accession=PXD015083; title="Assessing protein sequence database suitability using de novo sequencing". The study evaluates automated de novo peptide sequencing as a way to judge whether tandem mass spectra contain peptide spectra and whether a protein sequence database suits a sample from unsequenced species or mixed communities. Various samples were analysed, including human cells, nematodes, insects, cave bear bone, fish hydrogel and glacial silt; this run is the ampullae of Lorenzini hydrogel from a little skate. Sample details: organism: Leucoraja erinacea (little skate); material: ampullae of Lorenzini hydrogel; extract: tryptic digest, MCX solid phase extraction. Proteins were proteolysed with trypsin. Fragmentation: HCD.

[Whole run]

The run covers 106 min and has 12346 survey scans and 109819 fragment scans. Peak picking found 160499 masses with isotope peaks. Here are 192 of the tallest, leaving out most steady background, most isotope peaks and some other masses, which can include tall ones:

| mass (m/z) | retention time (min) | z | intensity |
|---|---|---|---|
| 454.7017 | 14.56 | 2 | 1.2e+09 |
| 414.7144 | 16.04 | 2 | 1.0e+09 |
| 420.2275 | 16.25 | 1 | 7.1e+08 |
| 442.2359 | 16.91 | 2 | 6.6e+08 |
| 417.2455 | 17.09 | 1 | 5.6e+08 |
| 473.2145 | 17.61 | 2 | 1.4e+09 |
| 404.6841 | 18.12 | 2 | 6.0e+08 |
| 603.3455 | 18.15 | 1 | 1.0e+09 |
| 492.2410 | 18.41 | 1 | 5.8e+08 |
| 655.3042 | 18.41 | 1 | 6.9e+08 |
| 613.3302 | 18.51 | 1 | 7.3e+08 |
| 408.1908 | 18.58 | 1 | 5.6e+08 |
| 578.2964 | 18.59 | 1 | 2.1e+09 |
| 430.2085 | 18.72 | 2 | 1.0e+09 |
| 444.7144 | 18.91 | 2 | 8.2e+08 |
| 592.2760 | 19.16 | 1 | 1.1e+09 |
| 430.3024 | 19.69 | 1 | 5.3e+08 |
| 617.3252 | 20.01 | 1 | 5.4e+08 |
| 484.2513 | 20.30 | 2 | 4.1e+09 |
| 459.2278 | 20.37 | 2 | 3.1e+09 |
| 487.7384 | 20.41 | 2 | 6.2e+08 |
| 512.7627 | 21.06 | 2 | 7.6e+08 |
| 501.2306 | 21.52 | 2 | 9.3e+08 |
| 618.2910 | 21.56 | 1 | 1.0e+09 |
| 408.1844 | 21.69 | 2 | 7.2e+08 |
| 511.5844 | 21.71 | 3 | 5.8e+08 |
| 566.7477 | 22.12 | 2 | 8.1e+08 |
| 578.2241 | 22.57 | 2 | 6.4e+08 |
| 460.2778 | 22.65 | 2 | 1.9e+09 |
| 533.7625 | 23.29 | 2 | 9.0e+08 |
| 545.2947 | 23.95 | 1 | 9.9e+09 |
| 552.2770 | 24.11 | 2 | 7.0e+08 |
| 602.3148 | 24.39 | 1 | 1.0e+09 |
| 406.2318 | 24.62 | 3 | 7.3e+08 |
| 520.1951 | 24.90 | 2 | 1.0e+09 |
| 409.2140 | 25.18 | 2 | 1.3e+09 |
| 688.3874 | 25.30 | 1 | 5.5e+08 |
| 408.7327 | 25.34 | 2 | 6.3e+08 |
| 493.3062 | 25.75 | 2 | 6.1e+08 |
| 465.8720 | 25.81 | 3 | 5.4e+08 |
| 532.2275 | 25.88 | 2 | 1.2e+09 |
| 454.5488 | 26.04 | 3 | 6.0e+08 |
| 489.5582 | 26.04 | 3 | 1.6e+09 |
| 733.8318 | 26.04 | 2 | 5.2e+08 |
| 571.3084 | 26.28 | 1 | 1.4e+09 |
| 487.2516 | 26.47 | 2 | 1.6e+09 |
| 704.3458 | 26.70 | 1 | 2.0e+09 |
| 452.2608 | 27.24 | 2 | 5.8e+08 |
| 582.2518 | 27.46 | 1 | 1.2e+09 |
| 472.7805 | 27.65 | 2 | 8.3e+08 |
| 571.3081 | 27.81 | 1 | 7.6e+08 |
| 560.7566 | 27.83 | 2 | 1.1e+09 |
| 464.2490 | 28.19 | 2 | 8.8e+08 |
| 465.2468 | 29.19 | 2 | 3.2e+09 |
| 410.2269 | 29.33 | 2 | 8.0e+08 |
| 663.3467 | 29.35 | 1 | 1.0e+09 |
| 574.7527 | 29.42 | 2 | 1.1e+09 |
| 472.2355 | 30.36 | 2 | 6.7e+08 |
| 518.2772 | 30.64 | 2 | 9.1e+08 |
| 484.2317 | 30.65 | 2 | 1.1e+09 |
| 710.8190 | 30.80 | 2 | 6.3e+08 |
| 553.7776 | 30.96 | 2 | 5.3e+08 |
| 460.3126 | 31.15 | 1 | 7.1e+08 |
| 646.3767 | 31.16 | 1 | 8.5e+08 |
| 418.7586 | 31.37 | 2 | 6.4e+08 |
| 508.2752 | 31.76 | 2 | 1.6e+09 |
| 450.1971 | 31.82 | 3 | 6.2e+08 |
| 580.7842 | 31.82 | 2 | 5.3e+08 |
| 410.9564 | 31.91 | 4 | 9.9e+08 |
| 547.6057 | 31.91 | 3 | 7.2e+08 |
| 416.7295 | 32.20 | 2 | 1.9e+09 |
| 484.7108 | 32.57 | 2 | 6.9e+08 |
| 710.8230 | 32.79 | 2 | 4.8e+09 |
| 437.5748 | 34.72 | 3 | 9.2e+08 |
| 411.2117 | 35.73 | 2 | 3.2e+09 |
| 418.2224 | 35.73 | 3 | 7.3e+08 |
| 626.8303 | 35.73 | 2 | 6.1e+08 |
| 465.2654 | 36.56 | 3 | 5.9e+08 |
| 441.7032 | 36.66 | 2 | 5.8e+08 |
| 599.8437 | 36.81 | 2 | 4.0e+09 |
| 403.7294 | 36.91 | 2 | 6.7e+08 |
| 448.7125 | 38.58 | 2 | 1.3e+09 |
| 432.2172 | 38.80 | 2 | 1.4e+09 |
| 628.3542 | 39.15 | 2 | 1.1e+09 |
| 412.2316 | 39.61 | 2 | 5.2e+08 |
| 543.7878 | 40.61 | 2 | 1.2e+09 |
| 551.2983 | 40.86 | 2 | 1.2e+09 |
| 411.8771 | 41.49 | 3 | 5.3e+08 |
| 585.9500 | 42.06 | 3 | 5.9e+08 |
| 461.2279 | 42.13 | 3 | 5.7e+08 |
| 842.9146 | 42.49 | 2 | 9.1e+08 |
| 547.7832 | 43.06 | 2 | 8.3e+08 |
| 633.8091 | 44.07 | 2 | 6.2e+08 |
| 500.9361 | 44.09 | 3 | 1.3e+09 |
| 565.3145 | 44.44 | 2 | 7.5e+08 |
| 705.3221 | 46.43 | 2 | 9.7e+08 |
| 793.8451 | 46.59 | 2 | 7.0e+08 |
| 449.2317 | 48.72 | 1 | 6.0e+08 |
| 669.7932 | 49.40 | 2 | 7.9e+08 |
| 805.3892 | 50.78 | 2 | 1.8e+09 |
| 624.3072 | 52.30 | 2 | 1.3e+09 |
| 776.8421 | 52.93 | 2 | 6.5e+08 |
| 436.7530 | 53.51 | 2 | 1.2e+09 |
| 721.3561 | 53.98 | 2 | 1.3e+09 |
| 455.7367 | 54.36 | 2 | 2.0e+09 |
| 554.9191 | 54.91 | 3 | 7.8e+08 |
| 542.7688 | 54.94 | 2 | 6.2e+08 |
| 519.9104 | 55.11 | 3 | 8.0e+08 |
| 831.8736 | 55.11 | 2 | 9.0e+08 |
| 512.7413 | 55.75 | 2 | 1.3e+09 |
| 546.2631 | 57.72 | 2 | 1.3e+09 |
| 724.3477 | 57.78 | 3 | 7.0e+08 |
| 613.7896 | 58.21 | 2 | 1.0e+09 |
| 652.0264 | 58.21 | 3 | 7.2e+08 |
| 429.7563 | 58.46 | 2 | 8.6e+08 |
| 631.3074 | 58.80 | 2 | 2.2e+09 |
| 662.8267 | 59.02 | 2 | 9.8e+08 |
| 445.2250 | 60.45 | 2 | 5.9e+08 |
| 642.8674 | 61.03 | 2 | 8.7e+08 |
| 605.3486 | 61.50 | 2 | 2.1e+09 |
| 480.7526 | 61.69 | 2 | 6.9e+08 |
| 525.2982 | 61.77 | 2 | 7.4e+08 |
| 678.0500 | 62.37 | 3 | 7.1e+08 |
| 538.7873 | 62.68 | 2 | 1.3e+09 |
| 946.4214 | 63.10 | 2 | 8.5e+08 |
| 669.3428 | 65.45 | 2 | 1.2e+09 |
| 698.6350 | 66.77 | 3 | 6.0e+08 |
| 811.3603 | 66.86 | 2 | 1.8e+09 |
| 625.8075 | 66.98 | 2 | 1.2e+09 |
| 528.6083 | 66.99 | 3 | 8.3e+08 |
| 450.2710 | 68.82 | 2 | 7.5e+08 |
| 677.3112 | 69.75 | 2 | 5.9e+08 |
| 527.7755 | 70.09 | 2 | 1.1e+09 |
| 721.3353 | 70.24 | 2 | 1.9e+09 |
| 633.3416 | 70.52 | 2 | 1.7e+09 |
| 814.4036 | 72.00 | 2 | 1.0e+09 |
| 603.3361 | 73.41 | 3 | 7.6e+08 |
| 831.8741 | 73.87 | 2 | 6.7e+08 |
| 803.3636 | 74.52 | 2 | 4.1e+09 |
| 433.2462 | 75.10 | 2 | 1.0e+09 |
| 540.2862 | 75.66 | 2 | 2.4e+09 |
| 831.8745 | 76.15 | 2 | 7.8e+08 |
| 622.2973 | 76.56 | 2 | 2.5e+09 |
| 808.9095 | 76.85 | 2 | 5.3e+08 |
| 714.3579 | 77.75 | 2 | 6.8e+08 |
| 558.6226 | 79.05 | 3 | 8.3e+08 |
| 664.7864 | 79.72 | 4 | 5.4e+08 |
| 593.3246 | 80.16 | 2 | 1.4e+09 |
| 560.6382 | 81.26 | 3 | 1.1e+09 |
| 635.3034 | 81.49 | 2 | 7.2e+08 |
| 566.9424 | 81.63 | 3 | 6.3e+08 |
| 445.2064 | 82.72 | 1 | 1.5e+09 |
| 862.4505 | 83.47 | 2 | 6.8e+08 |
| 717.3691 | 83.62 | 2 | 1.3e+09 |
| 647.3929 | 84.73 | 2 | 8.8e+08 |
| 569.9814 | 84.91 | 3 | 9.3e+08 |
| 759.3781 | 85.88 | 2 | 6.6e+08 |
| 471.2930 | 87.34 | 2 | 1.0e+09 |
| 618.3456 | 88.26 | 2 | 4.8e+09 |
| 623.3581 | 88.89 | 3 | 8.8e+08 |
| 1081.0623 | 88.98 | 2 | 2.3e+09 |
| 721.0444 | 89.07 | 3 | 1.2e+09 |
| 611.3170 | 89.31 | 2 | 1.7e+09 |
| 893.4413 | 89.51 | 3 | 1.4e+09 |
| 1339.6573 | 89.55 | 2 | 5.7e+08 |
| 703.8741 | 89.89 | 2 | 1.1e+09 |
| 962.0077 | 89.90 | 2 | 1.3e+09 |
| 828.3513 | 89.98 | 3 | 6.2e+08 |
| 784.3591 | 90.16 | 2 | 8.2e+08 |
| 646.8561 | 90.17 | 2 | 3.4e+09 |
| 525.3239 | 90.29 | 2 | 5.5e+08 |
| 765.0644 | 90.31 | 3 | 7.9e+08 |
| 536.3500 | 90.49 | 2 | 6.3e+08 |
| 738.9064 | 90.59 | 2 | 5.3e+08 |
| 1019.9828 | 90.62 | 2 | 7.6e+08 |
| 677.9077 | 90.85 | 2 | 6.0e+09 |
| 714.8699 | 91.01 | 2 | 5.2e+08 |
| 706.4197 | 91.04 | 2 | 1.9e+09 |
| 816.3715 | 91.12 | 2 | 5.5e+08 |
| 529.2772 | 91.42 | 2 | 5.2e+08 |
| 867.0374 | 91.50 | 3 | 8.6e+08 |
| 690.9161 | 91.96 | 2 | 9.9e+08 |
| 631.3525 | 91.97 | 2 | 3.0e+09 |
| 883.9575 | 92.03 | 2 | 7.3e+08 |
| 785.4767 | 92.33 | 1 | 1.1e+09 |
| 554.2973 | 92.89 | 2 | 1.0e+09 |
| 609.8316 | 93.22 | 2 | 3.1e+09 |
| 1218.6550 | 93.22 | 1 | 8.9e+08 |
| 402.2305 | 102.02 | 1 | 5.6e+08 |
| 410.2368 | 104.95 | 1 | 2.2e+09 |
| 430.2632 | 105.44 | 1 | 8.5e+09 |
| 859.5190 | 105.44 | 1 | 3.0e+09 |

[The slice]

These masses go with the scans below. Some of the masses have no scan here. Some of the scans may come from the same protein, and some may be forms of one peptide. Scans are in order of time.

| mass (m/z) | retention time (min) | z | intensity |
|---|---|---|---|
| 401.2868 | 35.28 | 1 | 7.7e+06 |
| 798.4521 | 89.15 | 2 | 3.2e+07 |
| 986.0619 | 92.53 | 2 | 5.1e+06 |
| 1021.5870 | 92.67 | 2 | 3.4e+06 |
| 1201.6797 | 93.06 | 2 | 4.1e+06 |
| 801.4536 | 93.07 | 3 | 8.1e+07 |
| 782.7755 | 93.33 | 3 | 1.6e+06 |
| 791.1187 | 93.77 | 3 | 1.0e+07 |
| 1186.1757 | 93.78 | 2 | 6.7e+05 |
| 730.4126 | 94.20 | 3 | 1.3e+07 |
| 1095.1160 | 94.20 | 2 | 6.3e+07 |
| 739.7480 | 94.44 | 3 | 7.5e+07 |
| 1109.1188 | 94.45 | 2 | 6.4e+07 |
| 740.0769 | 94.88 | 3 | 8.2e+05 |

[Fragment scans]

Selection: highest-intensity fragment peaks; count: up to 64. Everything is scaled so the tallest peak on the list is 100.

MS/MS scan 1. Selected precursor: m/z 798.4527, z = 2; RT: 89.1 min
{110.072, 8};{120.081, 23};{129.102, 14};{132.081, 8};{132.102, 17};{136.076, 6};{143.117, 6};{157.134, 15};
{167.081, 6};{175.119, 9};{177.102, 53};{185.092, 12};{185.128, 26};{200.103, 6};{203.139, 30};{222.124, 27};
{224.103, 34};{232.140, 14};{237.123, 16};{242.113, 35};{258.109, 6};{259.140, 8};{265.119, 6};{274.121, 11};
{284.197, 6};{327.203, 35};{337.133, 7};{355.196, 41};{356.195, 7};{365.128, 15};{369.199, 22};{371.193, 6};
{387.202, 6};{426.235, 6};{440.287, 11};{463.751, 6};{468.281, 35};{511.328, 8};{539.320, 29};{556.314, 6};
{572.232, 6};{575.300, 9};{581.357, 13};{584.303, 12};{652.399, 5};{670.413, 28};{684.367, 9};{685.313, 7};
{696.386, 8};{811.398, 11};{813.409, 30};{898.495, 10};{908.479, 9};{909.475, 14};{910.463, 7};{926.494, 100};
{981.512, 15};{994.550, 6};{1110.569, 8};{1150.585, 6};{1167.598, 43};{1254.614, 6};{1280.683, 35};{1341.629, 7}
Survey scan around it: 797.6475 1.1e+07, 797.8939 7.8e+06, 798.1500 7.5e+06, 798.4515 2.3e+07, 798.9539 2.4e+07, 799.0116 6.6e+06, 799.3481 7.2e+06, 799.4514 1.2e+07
Fragment ions:
y1 +L: 132.102
y2 +A: 203.139
y7: 670.413
b5: 556.314
b6 +Q: 684.367
b7 +E: 813.409
b8 +I: 926.494
b8(2+): 463.751
b10 +PS: 1110.569
b11 +G: 1167.598
b11(2+): 584.303
b12 +L: 1280.683
y2-18: 185.128
y7-18: 652.399
b8-18: 908.479
b8-17: 909.475
b11-18(2+): 575.300
a8: 898.495
internal-PSG-18: 224.103
internal-PSG: 242.113
internal-GLL: 284.197
internal-IPSG: 355.196
internal-QEI: 371.193
internal-PSGLL: 468.281
internal-PSGLLA: 539.320
Sequences that fit:
1) KLNEAQEIPSGLLAL (high)
Source protein: Transcobalamin 1 (TCN1, A0A0B4UD87, Leucoraja erinaceus)

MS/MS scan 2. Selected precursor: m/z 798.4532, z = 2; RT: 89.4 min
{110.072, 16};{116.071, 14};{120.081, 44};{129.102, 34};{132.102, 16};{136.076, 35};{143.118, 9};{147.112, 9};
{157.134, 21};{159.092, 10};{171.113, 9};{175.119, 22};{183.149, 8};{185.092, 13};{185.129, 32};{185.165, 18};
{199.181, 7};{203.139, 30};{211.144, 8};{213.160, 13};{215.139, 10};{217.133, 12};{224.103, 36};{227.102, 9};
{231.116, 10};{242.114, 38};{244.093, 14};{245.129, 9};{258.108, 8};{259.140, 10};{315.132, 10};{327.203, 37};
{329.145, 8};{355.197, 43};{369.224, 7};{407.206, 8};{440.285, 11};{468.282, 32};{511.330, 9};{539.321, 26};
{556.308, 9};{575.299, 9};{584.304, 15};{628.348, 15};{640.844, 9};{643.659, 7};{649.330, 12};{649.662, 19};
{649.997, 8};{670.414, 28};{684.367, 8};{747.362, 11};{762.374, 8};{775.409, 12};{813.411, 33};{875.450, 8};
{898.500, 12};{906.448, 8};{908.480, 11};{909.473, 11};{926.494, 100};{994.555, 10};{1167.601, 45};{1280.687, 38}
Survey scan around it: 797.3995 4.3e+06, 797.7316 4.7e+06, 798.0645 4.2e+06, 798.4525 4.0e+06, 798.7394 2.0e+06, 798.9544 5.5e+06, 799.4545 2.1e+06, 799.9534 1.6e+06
Same precursor as scan 1 and at about the same time. The peaks in common include scan 1's b7, b8, b11, b11(2+), b12, y1, y2 and y7.
Fragment ions:
y1 +L: 132.102
y2 +A: 203.139
y7: 670.414
b5: 556.308
b6 +Q: 684.367
b7 +E: 813.411
b7(2+): 407.206
b8 +I: 926.494
b11 +PSG: 1167.601
b11(2+): 584.304
b12 +L: 1280.687
b12(2+): 640.844
y2-18: 185.129
b8-18: 908.480
b8-17: 909.473
b11-18(2+): 575.299
a8: 898.500
internal-PSG-18: 224.103
internal-PSG: 242.114
internal-NEA: 315.132
internal-EAQ: 329.145
internal-IPSG: 355.197
internal-PSGLL: 468.282
internal-PSGLLA: 539.321
Sequences that fit:
1) KLNEAQEIPSGLLAL (high)
Source protein: Transcobalamin 1 (TCN1, A0A0B4UD87, Leucoraja erinaceus)

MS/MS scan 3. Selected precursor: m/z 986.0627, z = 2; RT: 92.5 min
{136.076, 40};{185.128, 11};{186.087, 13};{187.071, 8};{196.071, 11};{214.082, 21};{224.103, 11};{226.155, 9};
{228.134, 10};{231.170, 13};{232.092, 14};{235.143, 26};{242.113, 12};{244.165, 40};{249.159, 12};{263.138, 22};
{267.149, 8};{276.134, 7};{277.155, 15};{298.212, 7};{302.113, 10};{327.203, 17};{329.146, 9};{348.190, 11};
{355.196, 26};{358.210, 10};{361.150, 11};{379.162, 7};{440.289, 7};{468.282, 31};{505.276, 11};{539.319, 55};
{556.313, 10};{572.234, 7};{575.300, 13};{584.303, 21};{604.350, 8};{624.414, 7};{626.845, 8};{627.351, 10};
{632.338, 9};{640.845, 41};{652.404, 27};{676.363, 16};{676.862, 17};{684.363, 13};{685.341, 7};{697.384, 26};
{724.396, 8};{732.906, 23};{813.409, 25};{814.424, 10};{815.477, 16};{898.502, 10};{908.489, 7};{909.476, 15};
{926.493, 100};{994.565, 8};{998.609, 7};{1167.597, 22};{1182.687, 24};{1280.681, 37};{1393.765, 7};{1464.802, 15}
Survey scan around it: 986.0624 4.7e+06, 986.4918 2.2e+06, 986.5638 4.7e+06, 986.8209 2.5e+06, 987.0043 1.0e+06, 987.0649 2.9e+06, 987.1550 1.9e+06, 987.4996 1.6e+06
Relative to scan 2, this peptide measures about 375.22 Da heavier. The peaks in common include scan 2's b5, b6, b7, b8, b11, b11(2+), b12 and b12(2+).
Fragment ions:
y2 +VL: 231.170
b5: 556.313
b6 +Q: 684.363
b7 +E: 813.409
b8 +I: 926.493
b11 +PSG: 1167.597
b11(2+): 584.303
b12 +L: 1280.681
b12(2+): 640.845
b13 +L: 1393.765
b13(2+): 697.384
b14 +A: 1464.802
b14(2+): 732.906
b8-18: 908.489
b11-18(2+): 575.300
b14-17(2+): 724.396
a8: 898.502
internal-LA: 185.128
internal-PSG-18: 224.103
internal-LN: 228.134
internal-YV-28: 235.143
internal-PSG: 242.113
internal-LY-28: 249.159
internal-YV: 263.138
internal-LY: 277.155
internal-LLA: 298.212
internal-EAQ: 329.146
internal-ALY: 348.190
internal-IPSG: 355.196
internal-PSGLL: 468.282
internal-PSGLLA: 539.319
imm(Y): 136.076
Sequences that fit:
1) KLNEAQEIPSGLLALYVL (high)
Source protein: Transcobalamin 1 (TCN1, A0A0B4UD87, Leucoraja erinaceus)

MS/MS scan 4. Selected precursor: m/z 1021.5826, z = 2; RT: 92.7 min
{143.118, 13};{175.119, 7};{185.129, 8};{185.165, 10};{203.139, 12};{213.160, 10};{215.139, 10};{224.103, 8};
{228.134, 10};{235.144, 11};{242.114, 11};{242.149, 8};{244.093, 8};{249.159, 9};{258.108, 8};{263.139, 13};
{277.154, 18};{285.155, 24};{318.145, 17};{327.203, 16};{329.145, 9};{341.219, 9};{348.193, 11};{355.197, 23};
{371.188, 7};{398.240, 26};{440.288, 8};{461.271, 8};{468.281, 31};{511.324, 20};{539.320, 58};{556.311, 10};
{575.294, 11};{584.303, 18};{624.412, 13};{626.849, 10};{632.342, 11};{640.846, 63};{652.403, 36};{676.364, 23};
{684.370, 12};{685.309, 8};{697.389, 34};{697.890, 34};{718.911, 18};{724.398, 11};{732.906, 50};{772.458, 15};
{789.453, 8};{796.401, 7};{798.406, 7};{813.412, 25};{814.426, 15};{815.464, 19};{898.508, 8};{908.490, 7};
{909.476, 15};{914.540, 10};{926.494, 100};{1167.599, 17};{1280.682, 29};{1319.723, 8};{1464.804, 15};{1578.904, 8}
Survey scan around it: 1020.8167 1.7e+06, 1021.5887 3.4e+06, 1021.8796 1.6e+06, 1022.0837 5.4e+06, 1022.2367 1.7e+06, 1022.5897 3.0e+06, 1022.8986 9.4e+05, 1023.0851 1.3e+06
Relative to scan 3, this peptide measures about 71.04 Da heavier. Shared peaks include scan 3's b8, b11, b11(2+), b12, b12(2+), b13(2+), b14 and b14(2+).
Fragment ions:
y2 +LA: 203.139
b5: 556.311
b6 +Q: 684.370
b7 +E: 813.412
b8 +I: 926.494
b11 +PSG: 1167.599
b11(2+): 584.303
b12 +L: 1280.682
b12(2+): 640.846
b13(2+) +L: 697.389
b14 +A: 1464.804
b14(2+): 732.906
b15(2+) +L: 789.453
y2-18: 185.129
b8-18: 908.490
b8-17: 909.476
b11-18(2+): 575.294
b14-17(2+): 724.398
internal-VL-28: 185.165
internal-VL: 213.160
internal-PSG-18: 224.103
internal-LN: 228.134
internal-YV-28: 235.144
internal-PSG: 242.114
internal-NE: 244.093
internal-LY-28: 249.159
internal-QE: 258.108
internal-YV: 263.139
internal-LY: 277.154
internal-EAQ: 329.145
internal-ALY: 348.193
internal-IPSG: 355.197
internal-PSGLL: 468.281
internal-PSGLLA: 539.320
b13(2+) isotope: 697.890
Sequences that fit:
1) KLNEAQEIPSGLLALYVLA (high)
Source protein: Transcobalamin 1 (TCN1, A0A0B4UD87, Leucoraja erinaceus)

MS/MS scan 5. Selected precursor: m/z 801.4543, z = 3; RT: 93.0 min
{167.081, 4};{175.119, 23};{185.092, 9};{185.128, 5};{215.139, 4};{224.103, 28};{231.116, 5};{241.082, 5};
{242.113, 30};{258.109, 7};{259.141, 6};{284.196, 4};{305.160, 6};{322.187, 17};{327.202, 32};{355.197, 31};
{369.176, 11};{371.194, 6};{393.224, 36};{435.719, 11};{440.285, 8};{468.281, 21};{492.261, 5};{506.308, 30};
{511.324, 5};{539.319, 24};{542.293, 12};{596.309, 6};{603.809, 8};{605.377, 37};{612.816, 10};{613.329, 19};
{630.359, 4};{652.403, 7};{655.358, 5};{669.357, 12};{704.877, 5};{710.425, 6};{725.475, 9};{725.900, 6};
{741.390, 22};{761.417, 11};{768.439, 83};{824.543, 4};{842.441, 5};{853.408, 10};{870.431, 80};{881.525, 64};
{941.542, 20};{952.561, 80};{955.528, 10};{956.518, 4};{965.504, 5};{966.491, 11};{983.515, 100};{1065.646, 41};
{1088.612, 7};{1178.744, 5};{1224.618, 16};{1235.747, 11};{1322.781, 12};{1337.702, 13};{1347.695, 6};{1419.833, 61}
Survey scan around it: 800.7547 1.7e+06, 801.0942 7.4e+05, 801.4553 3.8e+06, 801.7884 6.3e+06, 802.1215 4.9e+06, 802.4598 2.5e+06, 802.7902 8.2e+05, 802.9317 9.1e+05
Fragment ions:
y1 +R: 175.119
y2 +F: 322.187
y3 +A: 393.224
y4 +L: 506.308
y5 +V: 605.377
y6 +Y: 768.439
y7 +L: 881.525
y8 +A: 952.561
y9 +L: 1065.646
y11 +GL: 1235.747
y12 +S: 1322.781
y13 +P: 1419.833
y13(2+): 710.425
b4: 542.293
b5 +A: 613.329
b6 +Q: 741.390
b6(2+): 371.194
b7 +E: 870.431
b7(2+): 435.719
b8 +I: 983.515
b8(2+): 492.261
b11 +PSG: 1224.618
b11(2+): 612.816
b12 +L: 1337.702
b12(2+): 669.357
b13(2+) +L: 725.900
b14(2+) +A: 761.417
y2-17: 305.160
b5-17: 596.309
b7-17: 853.408
b8-18: 965.504
b8-17: 966.491
b11-18(2+): 603.809
a7: 842.441
internal-PS-18: 167.081
internal-PS: 185.092
internal-LA: 185.128
internal-PSG-18: 224.103
internal-PSG: 242.113
internal-QE: 258.109
internal-GLL: 284.196
internal-IPSG: 355.197
internal-PSGLL: 468.281
internal-PSGLLA: 539.319
Sequences that fit:
1) [+57.0215]-KLNEAQEIPSGLLALYVLAFR (medium)
Source protein: Transcobalamin 1 (TCN1, A0A0B4UD87, Leucoraja erinaceus), if the peptide is right

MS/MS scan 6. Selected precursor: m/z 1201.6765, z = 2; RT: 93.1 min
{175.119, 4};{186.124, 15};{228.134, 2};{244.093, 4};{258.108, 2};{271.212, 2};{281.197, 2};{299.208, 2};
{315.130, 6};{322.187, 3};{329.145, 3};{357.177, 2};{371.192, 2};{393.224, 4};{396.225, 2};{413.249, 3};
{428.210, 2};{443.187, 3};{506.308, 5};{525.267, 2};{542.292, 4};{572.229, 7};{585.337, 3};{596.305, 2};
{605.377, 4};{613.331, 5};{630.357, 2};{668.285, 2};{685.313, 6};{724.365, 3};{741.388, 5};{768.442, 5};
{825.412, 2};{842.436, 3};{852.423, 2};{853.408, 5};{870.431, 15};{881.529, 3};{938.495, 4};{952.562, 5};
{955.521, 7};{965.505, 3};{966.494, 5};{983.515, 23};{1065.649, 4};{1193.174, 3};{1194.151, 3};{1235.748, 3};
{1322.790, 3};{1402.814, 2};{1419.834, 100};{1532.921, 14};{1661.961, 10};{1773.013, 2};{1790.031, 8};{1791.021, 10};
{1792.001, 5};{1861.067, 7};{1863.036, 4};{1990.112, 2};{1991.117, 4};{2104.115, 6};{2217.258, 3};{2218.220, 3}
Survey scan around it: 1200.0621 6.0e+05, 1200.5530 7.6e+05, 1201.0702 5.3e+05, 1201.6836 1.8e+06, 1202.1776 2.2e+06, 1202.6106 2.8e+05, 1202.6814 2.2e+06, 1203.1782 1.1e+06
Fragment ions:
y1 +R: 175.119
y2 +F: 322.187
y3 +A: 393.224
y4 +L: 506.308
y5 +V: 605.377
y6 +Y: 768.442
y7 +L: 881.529
y8 +A: 952.562
y9 +L: 1065.649
y11 +GL: 1235.748
y12 +S: 1322.790
y13 +P: 1419.834
y14 +I: 1532.921
y15 +E: 1661.961
y16 +Q: 1790.031
y17 +A: 1861.067
y18 +E: 1990.112
b1 +[+57.0215]-K: 186.124
b2 +L: 299.208
b3 +N: 413.249
b4 +E: 542.292
b5 +A: 613.331
b6 +Q: 741.388
b7 +E: 870.431
b8 +I: 983.515
y13-17: 1402.814
b2-18: 281.197
b3-17: 396.225
b4-17: 525.267
b5-17: 596.305
b6-17: 724.365
b7-18: 852.423
b7-17: 853.408
b8-18: 965.505
b8-17: 966.494
a2: 271.212
a5: 585.337
a7: 842.436
a8: 955.521
internal-LN: 228.134
internal-NE: 244.093
internal-QE: 258.108
internal-NEA: 315.130
internal-EAQ: 329.145
internal-LNE: 357.177
internal-QEI: 371.192
internal-NEAQ: 443.187
y16 isotope: 1791.021
y18 isotope: 1991.117
Sequences that fit:
1) [+57.0215]-KLNEAQEIPSGLLALYVLAFR (fairly high)
Source protein: Transcobalamin 1 (TCN1, A0A0B4UD87, Leucoraja erinaceus)

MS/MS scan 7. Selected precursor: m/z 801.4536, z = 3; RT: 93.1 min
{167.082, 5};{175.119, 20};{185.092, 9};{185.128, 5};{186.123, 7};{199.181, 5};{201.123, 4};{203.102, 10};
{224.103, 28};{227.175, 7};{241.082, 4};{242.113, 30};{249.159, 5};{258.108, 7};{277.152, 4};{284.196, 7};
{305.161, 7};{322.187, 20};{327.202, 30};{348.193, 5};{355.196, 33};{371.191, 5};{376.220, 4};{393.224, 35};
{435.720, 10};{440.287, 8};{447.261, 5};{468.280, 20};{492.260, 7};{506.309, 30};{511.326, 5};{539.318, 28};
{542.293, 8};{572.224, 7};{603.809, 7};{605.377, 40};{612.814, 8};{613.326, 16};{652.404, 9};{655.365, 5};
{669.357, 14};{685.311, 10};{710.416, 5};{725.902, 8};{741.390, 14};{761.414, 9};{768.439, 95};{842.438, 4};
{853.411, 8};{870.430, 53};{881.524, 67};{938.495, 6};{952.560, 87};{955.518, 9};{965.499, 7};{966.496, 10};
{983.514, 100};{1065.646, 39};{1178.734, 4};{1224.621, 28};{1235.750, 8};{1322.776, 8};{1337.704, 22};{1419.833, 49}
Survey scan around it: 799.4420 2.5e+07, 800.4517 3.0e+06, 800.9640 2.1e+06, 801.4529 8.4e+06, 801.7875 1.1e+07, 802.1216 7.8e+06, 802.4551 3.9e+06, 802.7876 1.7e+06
The same neutral mass as scan 6, at another charge and at about the same time. Shared peaks include scan 6's y5, y6, y7, y8, y9, y11, y12 and y13.
Fragment ions:
y1 +R: 175.119
y2 +F: 322.187
y3 +A: 393.224
y4 +L: 506.309
y5 +V: 605.377
y6 +Y: 768.439
y7 +L: 881.524
y8 +A: 952.560
y9 +L: 1065.646
y10 +L: 1178.734
y11 +G: 1235.750
y12 +S: 1322.776
y13 +P: 1419.833
y13(2+): 710.416
b1 +[+57.0215]-K: 186.123
b4 +LNE: 542.293
b5 +A: 613.326
b6 +Q: 741.390
b7 +E: 870.430
b7(2+): 435.720
b8 +I: 983.514
b8(2+): 492.260
b11 +PSG: 1224.621
b11(2+): 612.814
b12 +L: 1337.704
b12(2+): 669.357
b13(2+) +L: 725.902
b14(2+) +A: 761.414
y2-17: 305.161
b7-17: 853.411
b8-18: 965.499
b8-17: 966.496
b11-18(2+): 603.809
a7: 842.438
a8: 955.518
internal-PS-18: 167.082
internal-PS: 185.092
internal-LA: 185.128
internal-LL-28: 199.181
internal-PSG-18: 224.103
internal-LL: 227.175
internal-PSG: 242.113
internal-LY-28: 249.159
internal-QE: 258.108
internal-LY: 277.152
internal-GLL: 284.196
internal-ALY: 348.193
internal-IPSG: 355.196
internal-QEI: 371.191
internal-LYV: 376.220
internal-ALYV: 447.261
internal-PSGLL: 468.280
internal-PSGLLA: 539.318
Sequences that fit:
1) [+57.0215]-KLNEAQEIPSGLLALYVLAFR (fairly high)
Source protein: Transcobalamin 1 (TCN1, A0A0B4UD87, Leucoraja erinaceus)

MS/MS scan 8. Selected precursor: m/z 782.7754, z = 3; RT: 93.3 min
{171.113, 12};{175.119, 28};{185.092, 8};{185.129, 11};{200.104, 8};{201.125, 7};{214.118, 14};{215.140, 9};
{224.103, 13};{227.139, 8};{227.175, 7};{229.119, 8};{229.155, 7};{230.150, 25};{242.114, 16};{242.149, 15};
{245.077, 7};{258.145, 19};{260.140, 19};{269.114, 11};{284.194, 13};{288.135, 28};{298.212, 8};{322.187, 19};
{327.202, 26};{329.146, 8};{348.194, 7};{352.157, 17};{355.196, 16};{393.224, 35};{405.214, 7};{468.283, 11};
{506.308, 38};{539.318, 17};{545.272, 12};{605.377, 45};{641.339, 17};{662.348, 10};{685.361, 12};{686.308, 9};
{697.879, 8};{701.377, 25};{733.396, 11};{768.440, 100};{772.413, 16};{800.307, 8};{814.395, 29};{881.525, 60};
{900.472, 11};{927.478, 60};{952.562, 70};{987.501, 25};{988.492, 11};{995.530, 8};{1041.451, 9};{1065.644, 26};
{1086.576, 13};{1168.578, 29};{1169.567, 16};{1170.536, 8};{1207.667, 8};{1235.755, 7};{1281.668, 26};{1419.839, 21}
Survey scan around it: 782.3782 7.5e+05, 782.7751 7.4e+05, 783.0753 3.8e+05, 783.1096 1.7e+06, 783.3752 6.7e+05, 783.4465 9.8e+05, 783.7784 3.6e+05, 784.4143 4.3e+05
Compared with scan 6, the neutral mass is about 56.03 Da lighter. Recurring here: that scan's y4, y5, y6, y7, y8, y9, y11 and y13. Shifted by that mass: that scan's b7 to 814.395, b8 to 927.478.
Fragment ions:
y1 +R: 175.119
y2 +F: 322.187
y3 +A: 393.224
y4 +L: 506.308
y5 +V: 605.377
y6 +Y: 768.440
y7 +L: 881.525
y8 +A: 952.562
y9 +L: 1065.644
y11 +GL: 1235.755
y13 +PS: 1419.839
b7: 814.395
b8 +I: 927.478
b11 +PSG: 1168.578
b12 +L: 1281.668
b12(2+): 641.339
b13(2+) +L: 697.879
b14(2+) +A: 733.396
internal-GL: 171.113
internal-PS: 185.092
internal-LA: 185.129
internal-AQ: 200.104
internal-LN[+0.9840]-28: 201.125
internal-PSG-18: 224.103
internal-LL: 227.175
internal-LN[+0.9840]: 229.119
internal-PSG: 242.114
internal-N[+0.9840]E: 245.077
internal-SGL: 258.145
internal-LLA: 298.212
internal-EAQ: 329.146
internal-ALY: 348.194
internal-IPSG: 355.196
internal-PSGLL: 468.283
internal-PSGLLA: 539.318
Sequences that fit:
1) KLN[+0.9840]EAQEIPSGLLALYVLAFR (low)
2) KLNEAQ[+0.9840]EIPSGLLALYVLAFR (very low)
Too few site-determining ions to place the modification firmly.
Source protein: Transcobalamin 1 (TCN1, A0A0B4UD87, Leucoraja erinaceus)

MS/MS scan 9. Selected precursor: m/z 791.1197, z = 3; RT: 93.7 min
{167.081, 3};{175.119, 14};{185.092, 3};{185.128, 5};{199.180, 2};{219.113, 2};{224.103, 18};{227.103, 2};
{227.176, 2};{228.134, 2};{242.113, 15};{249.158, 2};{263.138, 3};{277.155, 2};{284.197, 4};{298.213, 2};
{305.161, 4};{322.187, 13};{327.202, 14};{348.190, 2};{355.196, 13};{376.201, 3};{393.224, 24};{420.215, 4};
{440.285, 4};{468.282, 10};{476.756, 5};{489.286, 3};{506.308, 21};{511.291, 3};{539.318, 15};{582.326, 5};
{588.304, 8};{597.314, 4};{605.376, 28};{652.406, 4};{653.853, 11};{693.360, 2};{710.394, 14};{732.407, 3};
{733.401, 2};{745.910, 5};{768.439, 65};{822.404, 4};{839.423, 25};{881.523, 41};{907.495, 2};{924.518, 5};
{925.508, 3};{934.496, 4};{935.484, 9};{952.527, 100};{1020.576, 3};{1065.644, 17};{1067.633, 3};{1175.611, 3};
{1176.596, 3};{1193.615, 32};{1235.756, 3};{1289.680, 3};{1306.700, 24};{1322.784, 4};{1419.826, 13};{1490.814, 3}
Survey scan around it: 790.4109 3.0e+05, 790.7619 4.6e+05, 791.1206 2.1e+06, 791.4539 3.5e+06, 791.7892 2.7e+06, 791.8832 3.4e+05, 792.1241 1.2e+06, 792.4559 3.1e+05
Relative to scan 6, this peptide measures about 31.00 Da lighter. Shared peaks include that scan's y4, y5, y6, y7, y9, y11, y12 and y13. Shifted by that mass: scan 6's b4 to 511.291, b5 to 582.326, b7 to 839.423.
Fragment ions:
y1 +R: 175.119
y2 +F: 322.187
y3 +A: 393.224
y4 +L: 506.308
y5 +V: 605.376
y6 +Y: 768.439
y7 +L: 881.523
y9 +LA: 1065.644
y11 +GL: 1235.756
y12 +S: 1322.784
y13 +P: 1419.826
b4: 511.291
b5 +A: 582.326
b7 +QE: 839.423
b7(2+): 420.215
b8(2+) +I: 476.756
b11 +PSG: 1193.615
b11(2+): 597.314
b12 +L: 1306.700
b12(2+): 653.853
b14 +LA: 1490.814
b14(2+): 745.910
y2-17: 305.161
y3-17: 376.201
y4-17: 489.286
b6-17: 693.360
b7-17: 822.404
b8-18: 934.496
b8-17: 935.484
b11-18: 1175.611
b11-17: 1176.596
b11-18(2+): 588.304
b12-17: 1289.680
b17-18(2+): 924.518
internal-PS-18: 167.081
internal-PS: 185.092
internal-LA: 185.128
internal-LL-28: 199.180
internal-AF: 219.113
internal-PSG-18: 224.103
internal-LL: 227.176
internal-LN: 228.134
internal-PSG: 242.113
internal-LY-28: 249.158
internal-YV: 263.138
internal-LY: 277.155
internal-GLL: 284.197
internal-LLA: 298.213
internal-ALY: 348.190
internal-IPSG: 355.196
internal-PSGLL: 468.282
internal-PSGLLA: 539.318
Sequences that fit:
1) [+26.0157]-KLNEAQEIPSGLLALYVLAFR (fairly high)
Source protein: Transcobalamin 1 (TCN1, A0A0B4UD87, Leucoraja erinaceus)

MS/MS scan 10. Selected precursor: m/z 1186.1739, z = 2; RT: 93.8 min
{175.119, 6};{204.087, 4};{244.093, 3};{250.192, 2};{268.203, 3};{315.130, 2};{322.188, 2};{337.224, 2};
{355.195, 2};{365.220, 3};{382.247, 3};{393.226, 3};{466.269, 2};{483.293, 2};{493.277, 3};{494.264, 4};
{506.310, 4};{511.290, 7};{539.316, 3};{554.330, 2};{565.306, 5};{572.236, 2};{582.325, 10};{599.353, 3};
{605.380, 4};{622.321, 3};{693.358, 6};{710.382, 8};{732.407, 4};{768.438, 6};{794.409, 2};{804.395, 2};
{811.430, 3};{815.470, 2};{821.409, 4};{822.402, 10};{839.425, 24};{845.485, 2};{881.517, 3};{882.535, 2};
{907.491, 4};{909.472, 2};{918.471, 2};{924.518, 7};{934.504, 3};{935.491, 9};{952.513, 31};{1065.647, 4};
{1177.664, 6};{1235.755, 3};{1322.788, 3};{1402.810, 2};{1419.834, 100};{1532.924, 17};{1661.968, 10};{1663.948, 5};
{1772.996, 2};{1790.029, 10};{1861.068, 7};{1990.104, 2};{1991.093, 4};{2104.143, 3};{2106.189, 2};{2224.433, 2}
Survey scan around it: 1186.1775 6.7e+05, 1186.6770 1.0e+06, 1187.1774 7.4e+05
Same neutral mass as scan 9, at another charge and at about the same time. Recurring here: that scan's y4, y5, y6, y7, y9, y11, y12 and y13.
Fragment ions:
y1 +R: 175.119
y2 +F: 322.188
y3 +A: 393.226
y4 +L: 506.310
y5 +V: 605.380
y6 +Y: 768.438
y7 +L: 881.517
y9 +LA: 1065.647
y11 +GL: 1235.755
y12 +S: 1322.788
y13 +P: 1419.834
y14 +I: 1532.924
y15 +E: 1661.968
y16 +Q: 1790.029
y17 +A: 1861.068
y18 +E: 1990.104
y19 +N: 2104.143
b2 +[+26.0157]-KL: 268.203
b3 +N: 382.247
b4 +E: 511.290
b5 +A: 582.325
b6 +Q: 710.382
b7 +E: 839.425
b8 +I: 952.513
y13-17: 1402.810
y16-17: 1772.996
b2-18: 250.192
b3-17: 365.220
b4-18: 493.277
b4-17: 494.264
b5-17: 565.306
b6-17: 693.358
b7-18: 821.409
b7-17: 822.402
b8-18: 934.504
b8-17: 935.491
b17-18(2+): 924.518
a4: 483.293
a5: 554.330
a7: 811.430
parent-17(2+): 1177.664
internal-NE: 244.093
internal-NEA: 315.130
internal-PSGLLA: 539.316
y18 isotope: 1991.093
Sequences that fit:
1) [+26.0157]-KLNEAQEIPSGLLALYVLAFR (fairly high)
Source protein: Transcobalamin 1 (TCN1, A0A0B4UD87, Leucoraja erinaceus)

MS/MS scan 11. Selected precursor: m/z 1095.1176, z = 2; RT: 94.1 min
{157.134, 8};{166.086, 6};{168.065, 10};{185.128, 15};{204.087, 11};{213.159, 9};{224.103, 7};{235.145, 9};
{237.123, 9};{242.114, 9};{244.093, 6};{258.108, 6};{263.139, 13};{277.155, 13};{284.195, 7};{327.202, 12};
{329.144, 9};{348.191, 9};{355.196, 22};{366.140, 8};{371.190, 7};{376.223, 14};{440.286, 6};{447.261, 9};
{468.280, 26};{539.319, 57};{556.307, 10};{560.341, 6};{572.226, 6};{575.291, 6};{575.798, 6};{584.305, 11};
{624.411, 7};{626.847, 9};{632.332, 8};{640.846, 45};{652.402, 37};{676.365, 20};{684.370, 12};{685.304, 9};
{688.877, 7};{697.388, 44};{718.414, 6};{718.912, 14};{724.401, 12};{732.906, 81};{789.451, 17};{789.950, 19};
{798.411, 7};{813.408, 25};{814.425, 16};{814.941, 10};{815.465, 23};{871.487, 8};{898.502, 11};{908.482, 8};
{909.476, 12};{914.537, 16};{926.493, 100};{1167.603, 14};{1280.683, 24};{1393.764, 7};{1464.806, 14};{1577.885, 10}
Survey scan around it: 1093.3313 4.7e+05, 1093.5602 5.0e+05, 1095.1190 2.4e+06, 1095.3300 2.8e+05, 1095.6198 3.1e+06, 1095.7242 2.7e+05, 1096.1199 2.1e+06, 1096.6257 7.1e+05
Against scan 4, the neutral mass is about 147.07 Da heavier. Recurring here: that scan's b11, b11(2+), b12, b12(2+), b13(2+), b14, b14(2+) and b15(2+).
Fragment ions:
y1 +F: 166.086
y2 +A: 237.123
b5: 556.307
b6 +Q: 684.370
b7 +E: 813.408
b8 +I: 926.493
b11 +PSG: 1167.603
b11(2+): 584.305
b12 +L: 1280.683
b12(2+): 640.846
b13 +L: 1393.764
b13(2+): 697.388
b14 +A: 1464.806
b14(2+): 732.906
b15 +L: 1577.885
b15(2+): 789.451
b8-18: 908.482
b8-17: 909.476
b11-18(2+): 575.291
b11-17(2+): 575.798
b12-17(2+): 632.332
b13-17(2+): 688.877
b14-17(2+): 724.401
a8: 898.502
internal-LA-28: 157.134
internal-LA: 185.128
internal-VL: 213.159
internal-PSG-18: 224.103
internal-YV-28: 235.145
internal-PSG: 242.114
internal-NE: 244.093
internal-QE: 258.108
internal-YV: 263.139
internal-LY: 277.155
internal-GLL: 284.195
internal-EAQ: 329.144
internal-ALY: 348.191
internal-IPSG: 355.196
internal-QEI: 371.190
internal-LYV: 376.223
internal-ALYV: 447.261
internal-PSGLL: 468.280
internal-PSGLLA: 539.319
b15(2+) isotope: 789.950
Sequences that fit:
1) KLNEAQEIPSGLLALYVLAF (high)
Source protein: Transcobalamin 1 (TCN1, A0A0B4UD87, Leucoraja erinaceus)

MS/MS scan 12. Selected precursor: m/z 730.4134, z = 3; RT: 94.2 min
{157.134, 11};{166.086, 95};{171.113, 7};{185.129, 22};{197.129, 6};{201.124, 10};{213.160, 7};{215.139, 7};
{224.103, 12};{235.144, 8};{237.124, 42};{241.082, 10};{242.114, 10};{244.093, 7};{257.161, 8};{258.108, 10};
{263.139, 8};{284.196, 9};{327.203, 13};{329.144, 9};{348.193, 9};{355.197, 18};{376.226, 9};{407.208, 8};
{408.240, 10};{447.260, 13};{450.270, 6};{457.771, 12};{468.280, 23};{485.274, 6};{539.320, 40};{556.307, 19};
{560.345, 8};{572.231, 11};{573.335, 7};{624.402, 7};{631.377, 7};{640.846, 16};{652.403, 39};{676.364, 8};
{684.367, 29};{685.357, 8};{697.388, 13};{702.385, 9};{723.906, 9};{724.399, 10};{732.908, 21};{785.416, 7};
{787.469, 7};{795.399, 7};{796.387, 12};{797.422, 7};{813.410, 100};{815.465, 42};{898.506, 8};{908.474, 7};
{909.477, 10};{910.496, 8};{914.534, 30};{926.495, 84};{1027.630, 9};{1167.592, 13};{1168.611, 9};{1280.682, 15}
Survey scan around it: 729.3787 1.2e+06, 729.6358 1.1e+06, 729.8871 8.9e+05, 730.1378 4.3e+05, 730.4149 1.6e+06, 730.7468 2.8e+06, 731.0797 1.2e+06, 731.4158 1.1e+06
Same neutral mass as scan 11, at another charge and at about the same time. The peaks in common include scan 11's b8, b11, b12, b12(2+), b13(2+), b14(2+), y1 and y2.
Fragment ions:
y1 +F: 166.086
y2 +A: 237.124
b4: 485.274
b5 +A: 556.307
b6 +Q: 684.367
b7 +E: 813.410
b7(2+): 407.208
b8 +I: 926.495
b11 +PSG: 1167.592
b12 +L: 1280.682
b12(2+): 640.846
b13(2+) +L: 697.388
b14(2+) +A: 732.908
b7-18: 795.399
b7-17: 796.387
b14-18(2+): 723.906
a7: 785.416
internal-LA-28: 157.134
internal-GL: 171.113
internal-LA: 185.129
internal-VL: 213.160
internal-PSG-18: 224.103
internal-YV-28: 235.144
internal-PSG: 242.114
internal-NE: 244.093
internal-QE: 258.108
internal-YV: 263.139
internal-GLL: 284.196
internal-EAQ: 329.144
internal-ALY: 348.193
internal-IPSG: 355.197
internal-LYV: 376.226
internal-ALYV: 447.260
internal-PSGLL: 468.280
internal-PSGLLA: 539.320
Sequences that fit:
1) KLNEAQEIPSGLLALYVLAF (high)
Source protein: Transcobalamin 1 (TCN1, A0A0B4UD87, Leucoraja erinaceus)

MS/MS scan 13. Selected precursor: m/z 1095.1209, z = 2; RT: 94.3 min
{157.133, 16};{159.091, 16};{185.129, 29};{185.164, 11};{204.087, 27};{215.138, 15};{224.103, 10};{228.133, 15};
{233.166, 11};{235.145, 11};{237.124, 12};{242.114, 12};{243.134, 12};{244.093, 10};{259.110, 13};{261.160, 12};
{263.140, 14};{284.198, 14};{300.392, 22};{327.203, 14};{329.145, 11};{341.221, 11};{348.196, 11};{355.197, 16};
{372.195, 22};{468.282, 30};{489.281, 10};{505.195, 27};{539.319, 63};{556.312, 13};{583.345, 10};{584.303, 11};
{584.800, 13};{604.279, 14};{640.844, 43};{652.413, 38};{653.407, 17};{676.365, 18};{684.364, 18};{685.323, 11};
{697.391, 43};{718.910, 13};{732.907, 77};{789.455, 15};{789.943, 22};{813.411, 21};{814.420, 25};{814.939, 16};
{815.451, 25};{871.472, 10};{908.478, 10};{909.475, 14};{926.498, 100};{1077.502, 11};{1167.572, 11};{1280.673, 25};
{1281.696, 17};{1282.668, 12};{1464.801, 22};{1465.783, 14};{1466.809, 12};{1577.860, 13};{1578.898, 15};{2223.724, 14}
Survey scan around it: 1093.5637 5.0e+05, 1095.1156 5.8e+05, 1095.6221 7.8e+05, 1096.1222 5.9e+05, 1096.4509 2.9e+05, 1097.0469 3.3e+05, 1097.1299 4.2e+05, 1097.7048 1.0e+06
Same precursor as scan 11 and at about the same time. The peaks in common include scan 11's b12, b12(2+), b13(2+), b14, b14(2+), b15, b15(2+) and y2.
Fragment ions:
y2 +AF: 237.124
b5: 556.312
b6 +Q: 684.364
b7 +E: 813.411
b8 +I: 926.498
b11(2+) +PSG: 584.303
b12 +L: 1280.673
b12(2+): 640.844
b13(2+) +L: 697.391
b14 +A: 1464.801
b14(2+): 732.907
b15 +L: 1577.860
b15(2+): 789.455
b8-18: 908.478
b8-17: 909.475
internal-PSG-18: 224.103
internal-PSG: 242.114
internal-GLL: 284.198
internal-EAQ: 329.145
internal-IPSG: 355.197
internal-PSGLL: 468.282
internal-PSGLLA: 539.319
b11(2+) isotope: 584.800
Sequences that fit:
1) KLNEAQEIPSGLLALYVLAF (fairly high)
Source protein: Transcobalamin 1 (TCN1, A0A0B4UD87, Leucoraja erinaceus)

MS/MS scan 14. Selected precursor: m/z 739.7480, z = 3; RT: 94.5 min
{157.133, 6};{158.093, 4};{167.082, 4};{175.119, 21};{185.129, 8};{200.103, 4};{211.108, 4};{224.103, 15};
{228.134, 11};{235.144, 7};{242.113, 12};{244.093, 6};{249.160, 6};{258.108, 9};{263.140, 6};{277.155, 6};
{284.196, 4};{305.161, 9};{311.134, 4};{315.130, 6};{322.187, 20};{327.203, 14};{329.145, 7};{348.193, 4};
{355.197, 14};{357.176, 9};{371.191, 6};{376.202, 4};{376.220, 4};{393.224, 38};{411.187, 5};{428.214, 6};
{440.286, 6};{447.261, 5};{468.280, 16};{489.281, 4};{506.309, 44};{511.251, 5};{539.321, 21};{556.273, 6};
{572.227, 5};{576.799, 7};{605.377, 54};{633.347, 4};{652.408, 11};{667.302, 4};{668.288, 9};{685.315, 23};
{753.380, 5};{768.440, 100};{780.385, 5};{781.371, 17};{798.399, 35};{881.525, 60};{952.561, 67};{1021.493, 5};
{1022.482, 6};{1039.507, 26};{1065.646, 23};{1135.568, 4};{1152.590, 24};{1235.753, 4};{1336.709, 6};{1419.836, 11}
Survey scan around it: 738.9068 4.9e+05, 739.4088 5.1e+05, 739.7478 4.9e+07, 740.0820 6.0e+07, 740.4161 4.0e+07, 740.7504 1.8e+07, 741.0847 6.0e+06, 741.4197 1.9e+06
Compared with scan 6, this peptide measures about 185.12 Da lighter. Recurring here: that scan's y4, y5, y6, y7, y8, y9, y11 and y13. Shifted by that mass: scan 6's b3 to 228.134 (b2 here), b4 to 357.176 (b3 here), b5 to 428.214 (b4 here), b6 to 556.273 (b5 here), b7 to 685.315 (b6 here).
Fragment ions:
y1 +R: 175.119
y2 +F: 322.187
y3 +A: 393.224
y4 +L: 506.309
y5 +V: 605.377
y6 +Y: 768.440
y7 +L: 881.525
y8 +A: 952.561
y9 +L: 1065.646
y11 +GL: 1235.753
y13 +PS: 1419.836
b2 +LN: 228.134
b3 +E: 357.176
b4 +A: 428.214
b5 +Q: 556.273
b6 +E: 685.315
b7 +I: 798.399
b10 +PSG: 1039.507
b11 +L: 1152.590
b13 +LA: 1336.709
y1-17: 158.093
y2-17: 305.161
y3-17: 376.202
y4-17: 489.281
b2-17: 211.108
b4-17: 411.187
b6-18: 667.302
b6-17: 668.288
b7-18: 780.385
b7-17: 781.371
b10-18: 1021.493
b10-17: 1022.482
b11-17: 1135.568
internal-LA-28: 157.133
internal-LA: 185.129
internal-AQ: 200.103
internal-PSG-18: 224.103
internal-YV-28: 235.144
internal-PSG: 242.113
internal-NE: 244.093
internal-LY-28: 249.160
internal-QE: 258.108
internal-YV: 263.140
internal-LY: 277.155
internal-GLL: 284.196
internal-EAQ-18: 311.134
internal-NEA: 315.130
internal-EAQ: 329.145
internal-ALY: 348.193
internal-IPSG: 355.197
internal-QEI: 371.191
internal-LYV: 376.220
internal-ALYV: 447.261
internal-PSGLL: 468.280
internal-PSGLLA: 539.321
Sequences that fit:
1) LNEAQEIPSGLLALYVLAFR (high)
Source protein: Transcobalamin 1 (TCN1, A0A0B4UD87, Leucoraja erinaceus)

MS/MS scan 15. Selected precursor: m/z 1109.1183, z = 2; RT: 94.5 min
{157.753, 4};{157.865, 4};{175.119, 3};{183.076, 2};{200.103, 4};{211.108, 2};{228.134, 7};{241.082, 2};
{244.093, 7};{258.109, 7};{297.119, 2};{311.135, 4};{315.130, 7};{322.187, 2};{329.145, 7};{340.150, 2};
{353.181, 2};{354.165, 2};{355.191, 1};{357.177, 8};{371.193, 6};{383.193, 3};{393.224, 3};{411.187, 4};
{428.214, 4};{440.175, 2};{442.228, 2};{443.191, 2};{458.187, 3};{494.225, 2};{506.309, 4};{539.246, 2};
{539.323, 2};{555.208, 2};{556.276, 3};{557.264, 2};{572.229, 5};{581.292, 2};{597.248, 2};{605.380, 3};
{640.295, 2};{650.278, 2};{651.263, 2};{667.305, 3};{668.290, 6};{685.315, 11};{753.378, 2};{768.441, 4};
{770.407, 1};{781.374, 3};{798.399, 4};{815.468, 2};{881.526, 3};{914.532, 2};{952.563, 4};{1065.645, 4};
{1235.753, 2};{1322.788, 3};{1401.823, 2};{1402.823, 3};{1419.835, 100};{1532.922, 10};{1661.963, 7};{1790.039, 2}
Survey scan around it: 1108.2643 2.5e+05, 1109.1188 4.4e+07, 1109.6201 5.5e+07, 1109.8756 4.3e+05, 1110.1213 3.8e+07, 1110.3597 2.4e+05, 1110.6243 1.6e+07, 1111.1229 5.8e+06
Same neutral mass as scan 14, in a different charge state and at about the same time. The peaks in common include that scan's y4, y5, y6, y7, y8, y9, y11 and y13.
Fragment ions:
y1 +R: 175.119
y2 +F: 322.187
y3 +A: 393.224
y4 +L: 506.309
y5 +V: 605.380
y6 +Y: 768.441
y7 +L: 881.526
y8 +A: 952.563
y9 +L: 1065.645
y11 +GL: 1235.753
y12 +S: 1322.788
y13 +P: 1419.835
y14 +I: 1532.922
y15 +E: 1661.963
b2 +LN: 228.134
b3 +E: 357.177
b4 +A: 428.214
b5 +Q: 556.276
b6 +E: 685.315
b7 +I: 798.399
y13-18: 1401.823
b2-17: 211.108
b3-17: 340.150
b4-17: 411.187
b5-17: 539.246
b6-18: 667.305
b6-17: 668.290
b7-17: 781.374
a7: 770.407
internal-AQ: 200.103
internal-NE: 244.093
internal-QE: 258.109
internal-NEA-18: 297.119
internal-EAQ-18: 311.135
internal-NEA: 315.130
internal-EAQ: 329.145
internal-QEI-18: 353.181
internal-QEI: 371.193
internal-AQEI: 442.228
internal-NEAQ: 443.191
internal-EAQE: 458.187
internal-PSGLLA: 539.323
y13-18 isotope: 1402.823
Sequences that fit:
1) LNEAQEIPSGLLALYVLAFR (high)
Source protein: Transcobalamin 1 (TCN1, A0A0B4UD87, Leucoraja erinaceus)

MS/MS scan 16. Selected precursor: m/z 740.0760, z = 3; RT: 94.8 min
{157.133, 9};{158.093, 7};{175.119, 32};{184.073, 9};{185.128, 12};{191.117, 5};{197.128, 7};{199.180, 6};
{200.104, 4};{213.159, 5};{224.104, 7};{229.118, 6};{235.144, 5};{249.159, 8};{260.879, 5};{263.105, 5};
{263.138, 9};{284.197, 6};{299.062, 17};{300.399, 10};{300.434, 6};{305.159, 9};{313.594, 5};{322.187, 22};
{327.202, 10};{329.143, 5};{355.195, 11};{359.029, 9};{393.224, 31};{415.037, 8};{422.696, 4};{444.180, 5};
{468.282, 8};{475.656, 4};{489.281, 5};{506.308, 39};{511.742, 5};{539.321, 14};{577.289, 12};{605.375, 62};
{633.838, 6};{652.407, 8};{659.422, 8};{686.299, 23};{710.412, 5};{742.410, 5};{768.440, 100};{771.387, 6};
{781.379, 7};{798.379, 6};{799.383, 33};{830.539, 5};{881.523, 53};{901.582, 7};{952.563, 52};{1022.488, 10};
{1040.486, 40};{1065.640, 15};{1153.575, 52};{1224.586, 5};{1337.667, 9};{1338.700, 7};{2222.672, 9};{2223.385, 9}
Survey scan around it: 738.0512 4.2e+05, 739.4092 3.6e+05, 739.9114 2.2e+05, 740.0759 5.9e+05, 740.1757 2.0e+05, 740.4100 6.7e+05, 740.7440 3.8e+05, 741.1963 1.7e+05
Compared with scan 14, the neutral mass is about 0.98 Da heavier. The peaks in common include scan 14's y2, y3, y4, y5, y6, y7, y8 and y9. Moved by the same mass: that scan's b2 to 229.118, b6 to 686.299, b7 to 799.383, b10 to 1040.486, b11 to 1153.575.
Fragment ions:
y1 +R: 175.119
y2 +F: 322.187
y3 +A: 393.224
y4 +L: 506.308
y5 +V: 605.375
y6 +Y: 768.440
y7 +L: 881.523
y8 +A: 952.563
y9 +L: 1065.640
b2 +LN[+0.9840]: 229.118
b6: 686.299
b7 +I: 799.383
b10 +PSG: 1040.486
b11 +L: 1153.575
y1-17: 158.093
y2-17: 305.159
y4-17: 489.281
b7-18: 781.379
b10-18: 1022.488
a7: 771.387
internal-LA-28: 157.133
internal-LA: 185.128
internal-AQ: 200.104
internal-VL: 213.159
internal-YV-28: 235.144
internal-YV: 263.138
internal-GLL: 284.197
internal-EAQ: 329.143
internal-IPSG: 355.195
internal-PSGLL: 468.282
internal-PSGLLA: 539.321
Sequences that fit:
1) LN[+0.9840]EAQEIPSGLLALYVLAFR (fairly high)
Source protein: Transcobalamin 1 (TCN1, A0A0B4UD87, Leucoraja erinaceus)

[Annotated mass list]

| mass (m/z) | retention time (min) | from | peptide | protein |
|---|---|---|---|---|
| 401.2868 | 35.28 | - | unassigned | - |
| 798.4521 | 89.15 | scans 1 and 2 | KLNEAQEIPSGLLAL | TCN1 |
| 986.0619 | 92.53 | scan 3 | KLNEAQEIPSGLLALYVL | TCN1 |
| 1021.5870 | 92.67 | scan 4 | KLNEAQEIPSGLLALYVLA | TCN1 |
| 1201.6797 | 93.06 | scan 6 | [+57.0215]-KLNEAQEIPSGLLALYVLAFR | TCN1 |
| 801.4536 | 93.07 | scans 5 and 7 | [+57.0215]-KLNEAQEIPSGLLALYVLAFR | TCN1 |
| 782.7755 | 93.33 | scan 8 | KLN[+0.9840]EAQEIPSGLLALYVLAFR (site uncertain) | TCN1 |
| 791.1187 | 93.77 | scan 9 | [+26.0157]-KLNEAQEIPSGLLALYVLAFR | TCN1 |
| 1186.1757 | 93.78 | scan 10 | [+26.0157]-KLNEAQEIPSGLLALYVLAFR | TCN1 |
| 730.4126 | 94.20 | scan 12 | KLNEAQEIPSGLLALYVLAF | TCN1 |
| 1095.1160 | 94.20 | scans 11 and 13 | KLNEAQEIPSGLLALYVLAF | TCN1 |
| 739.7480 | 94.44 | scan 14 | LNEAQEIPSGLLALYVLAFR | TCN1 |
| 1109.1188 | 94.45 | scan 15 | LNEAQEIPSGLLALYVLAFR | TCN1 |
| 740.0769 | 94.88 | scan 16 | LN[+0.9840]EAQEIPSGLLALYVLAFR | TCN1 |

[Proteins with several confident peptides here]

- Scans 1, 2, 3, 4, 6, 7, 8, 9, 10, 11, 12, 13, 14, 15 and 16: 6 peptides of Transcobalamin 1 (TCN1, A0A0B4UD87, Leucoraja erinaceus). These scans cover residues 78-98 of its 417 residues. Scan 5 may belong here too.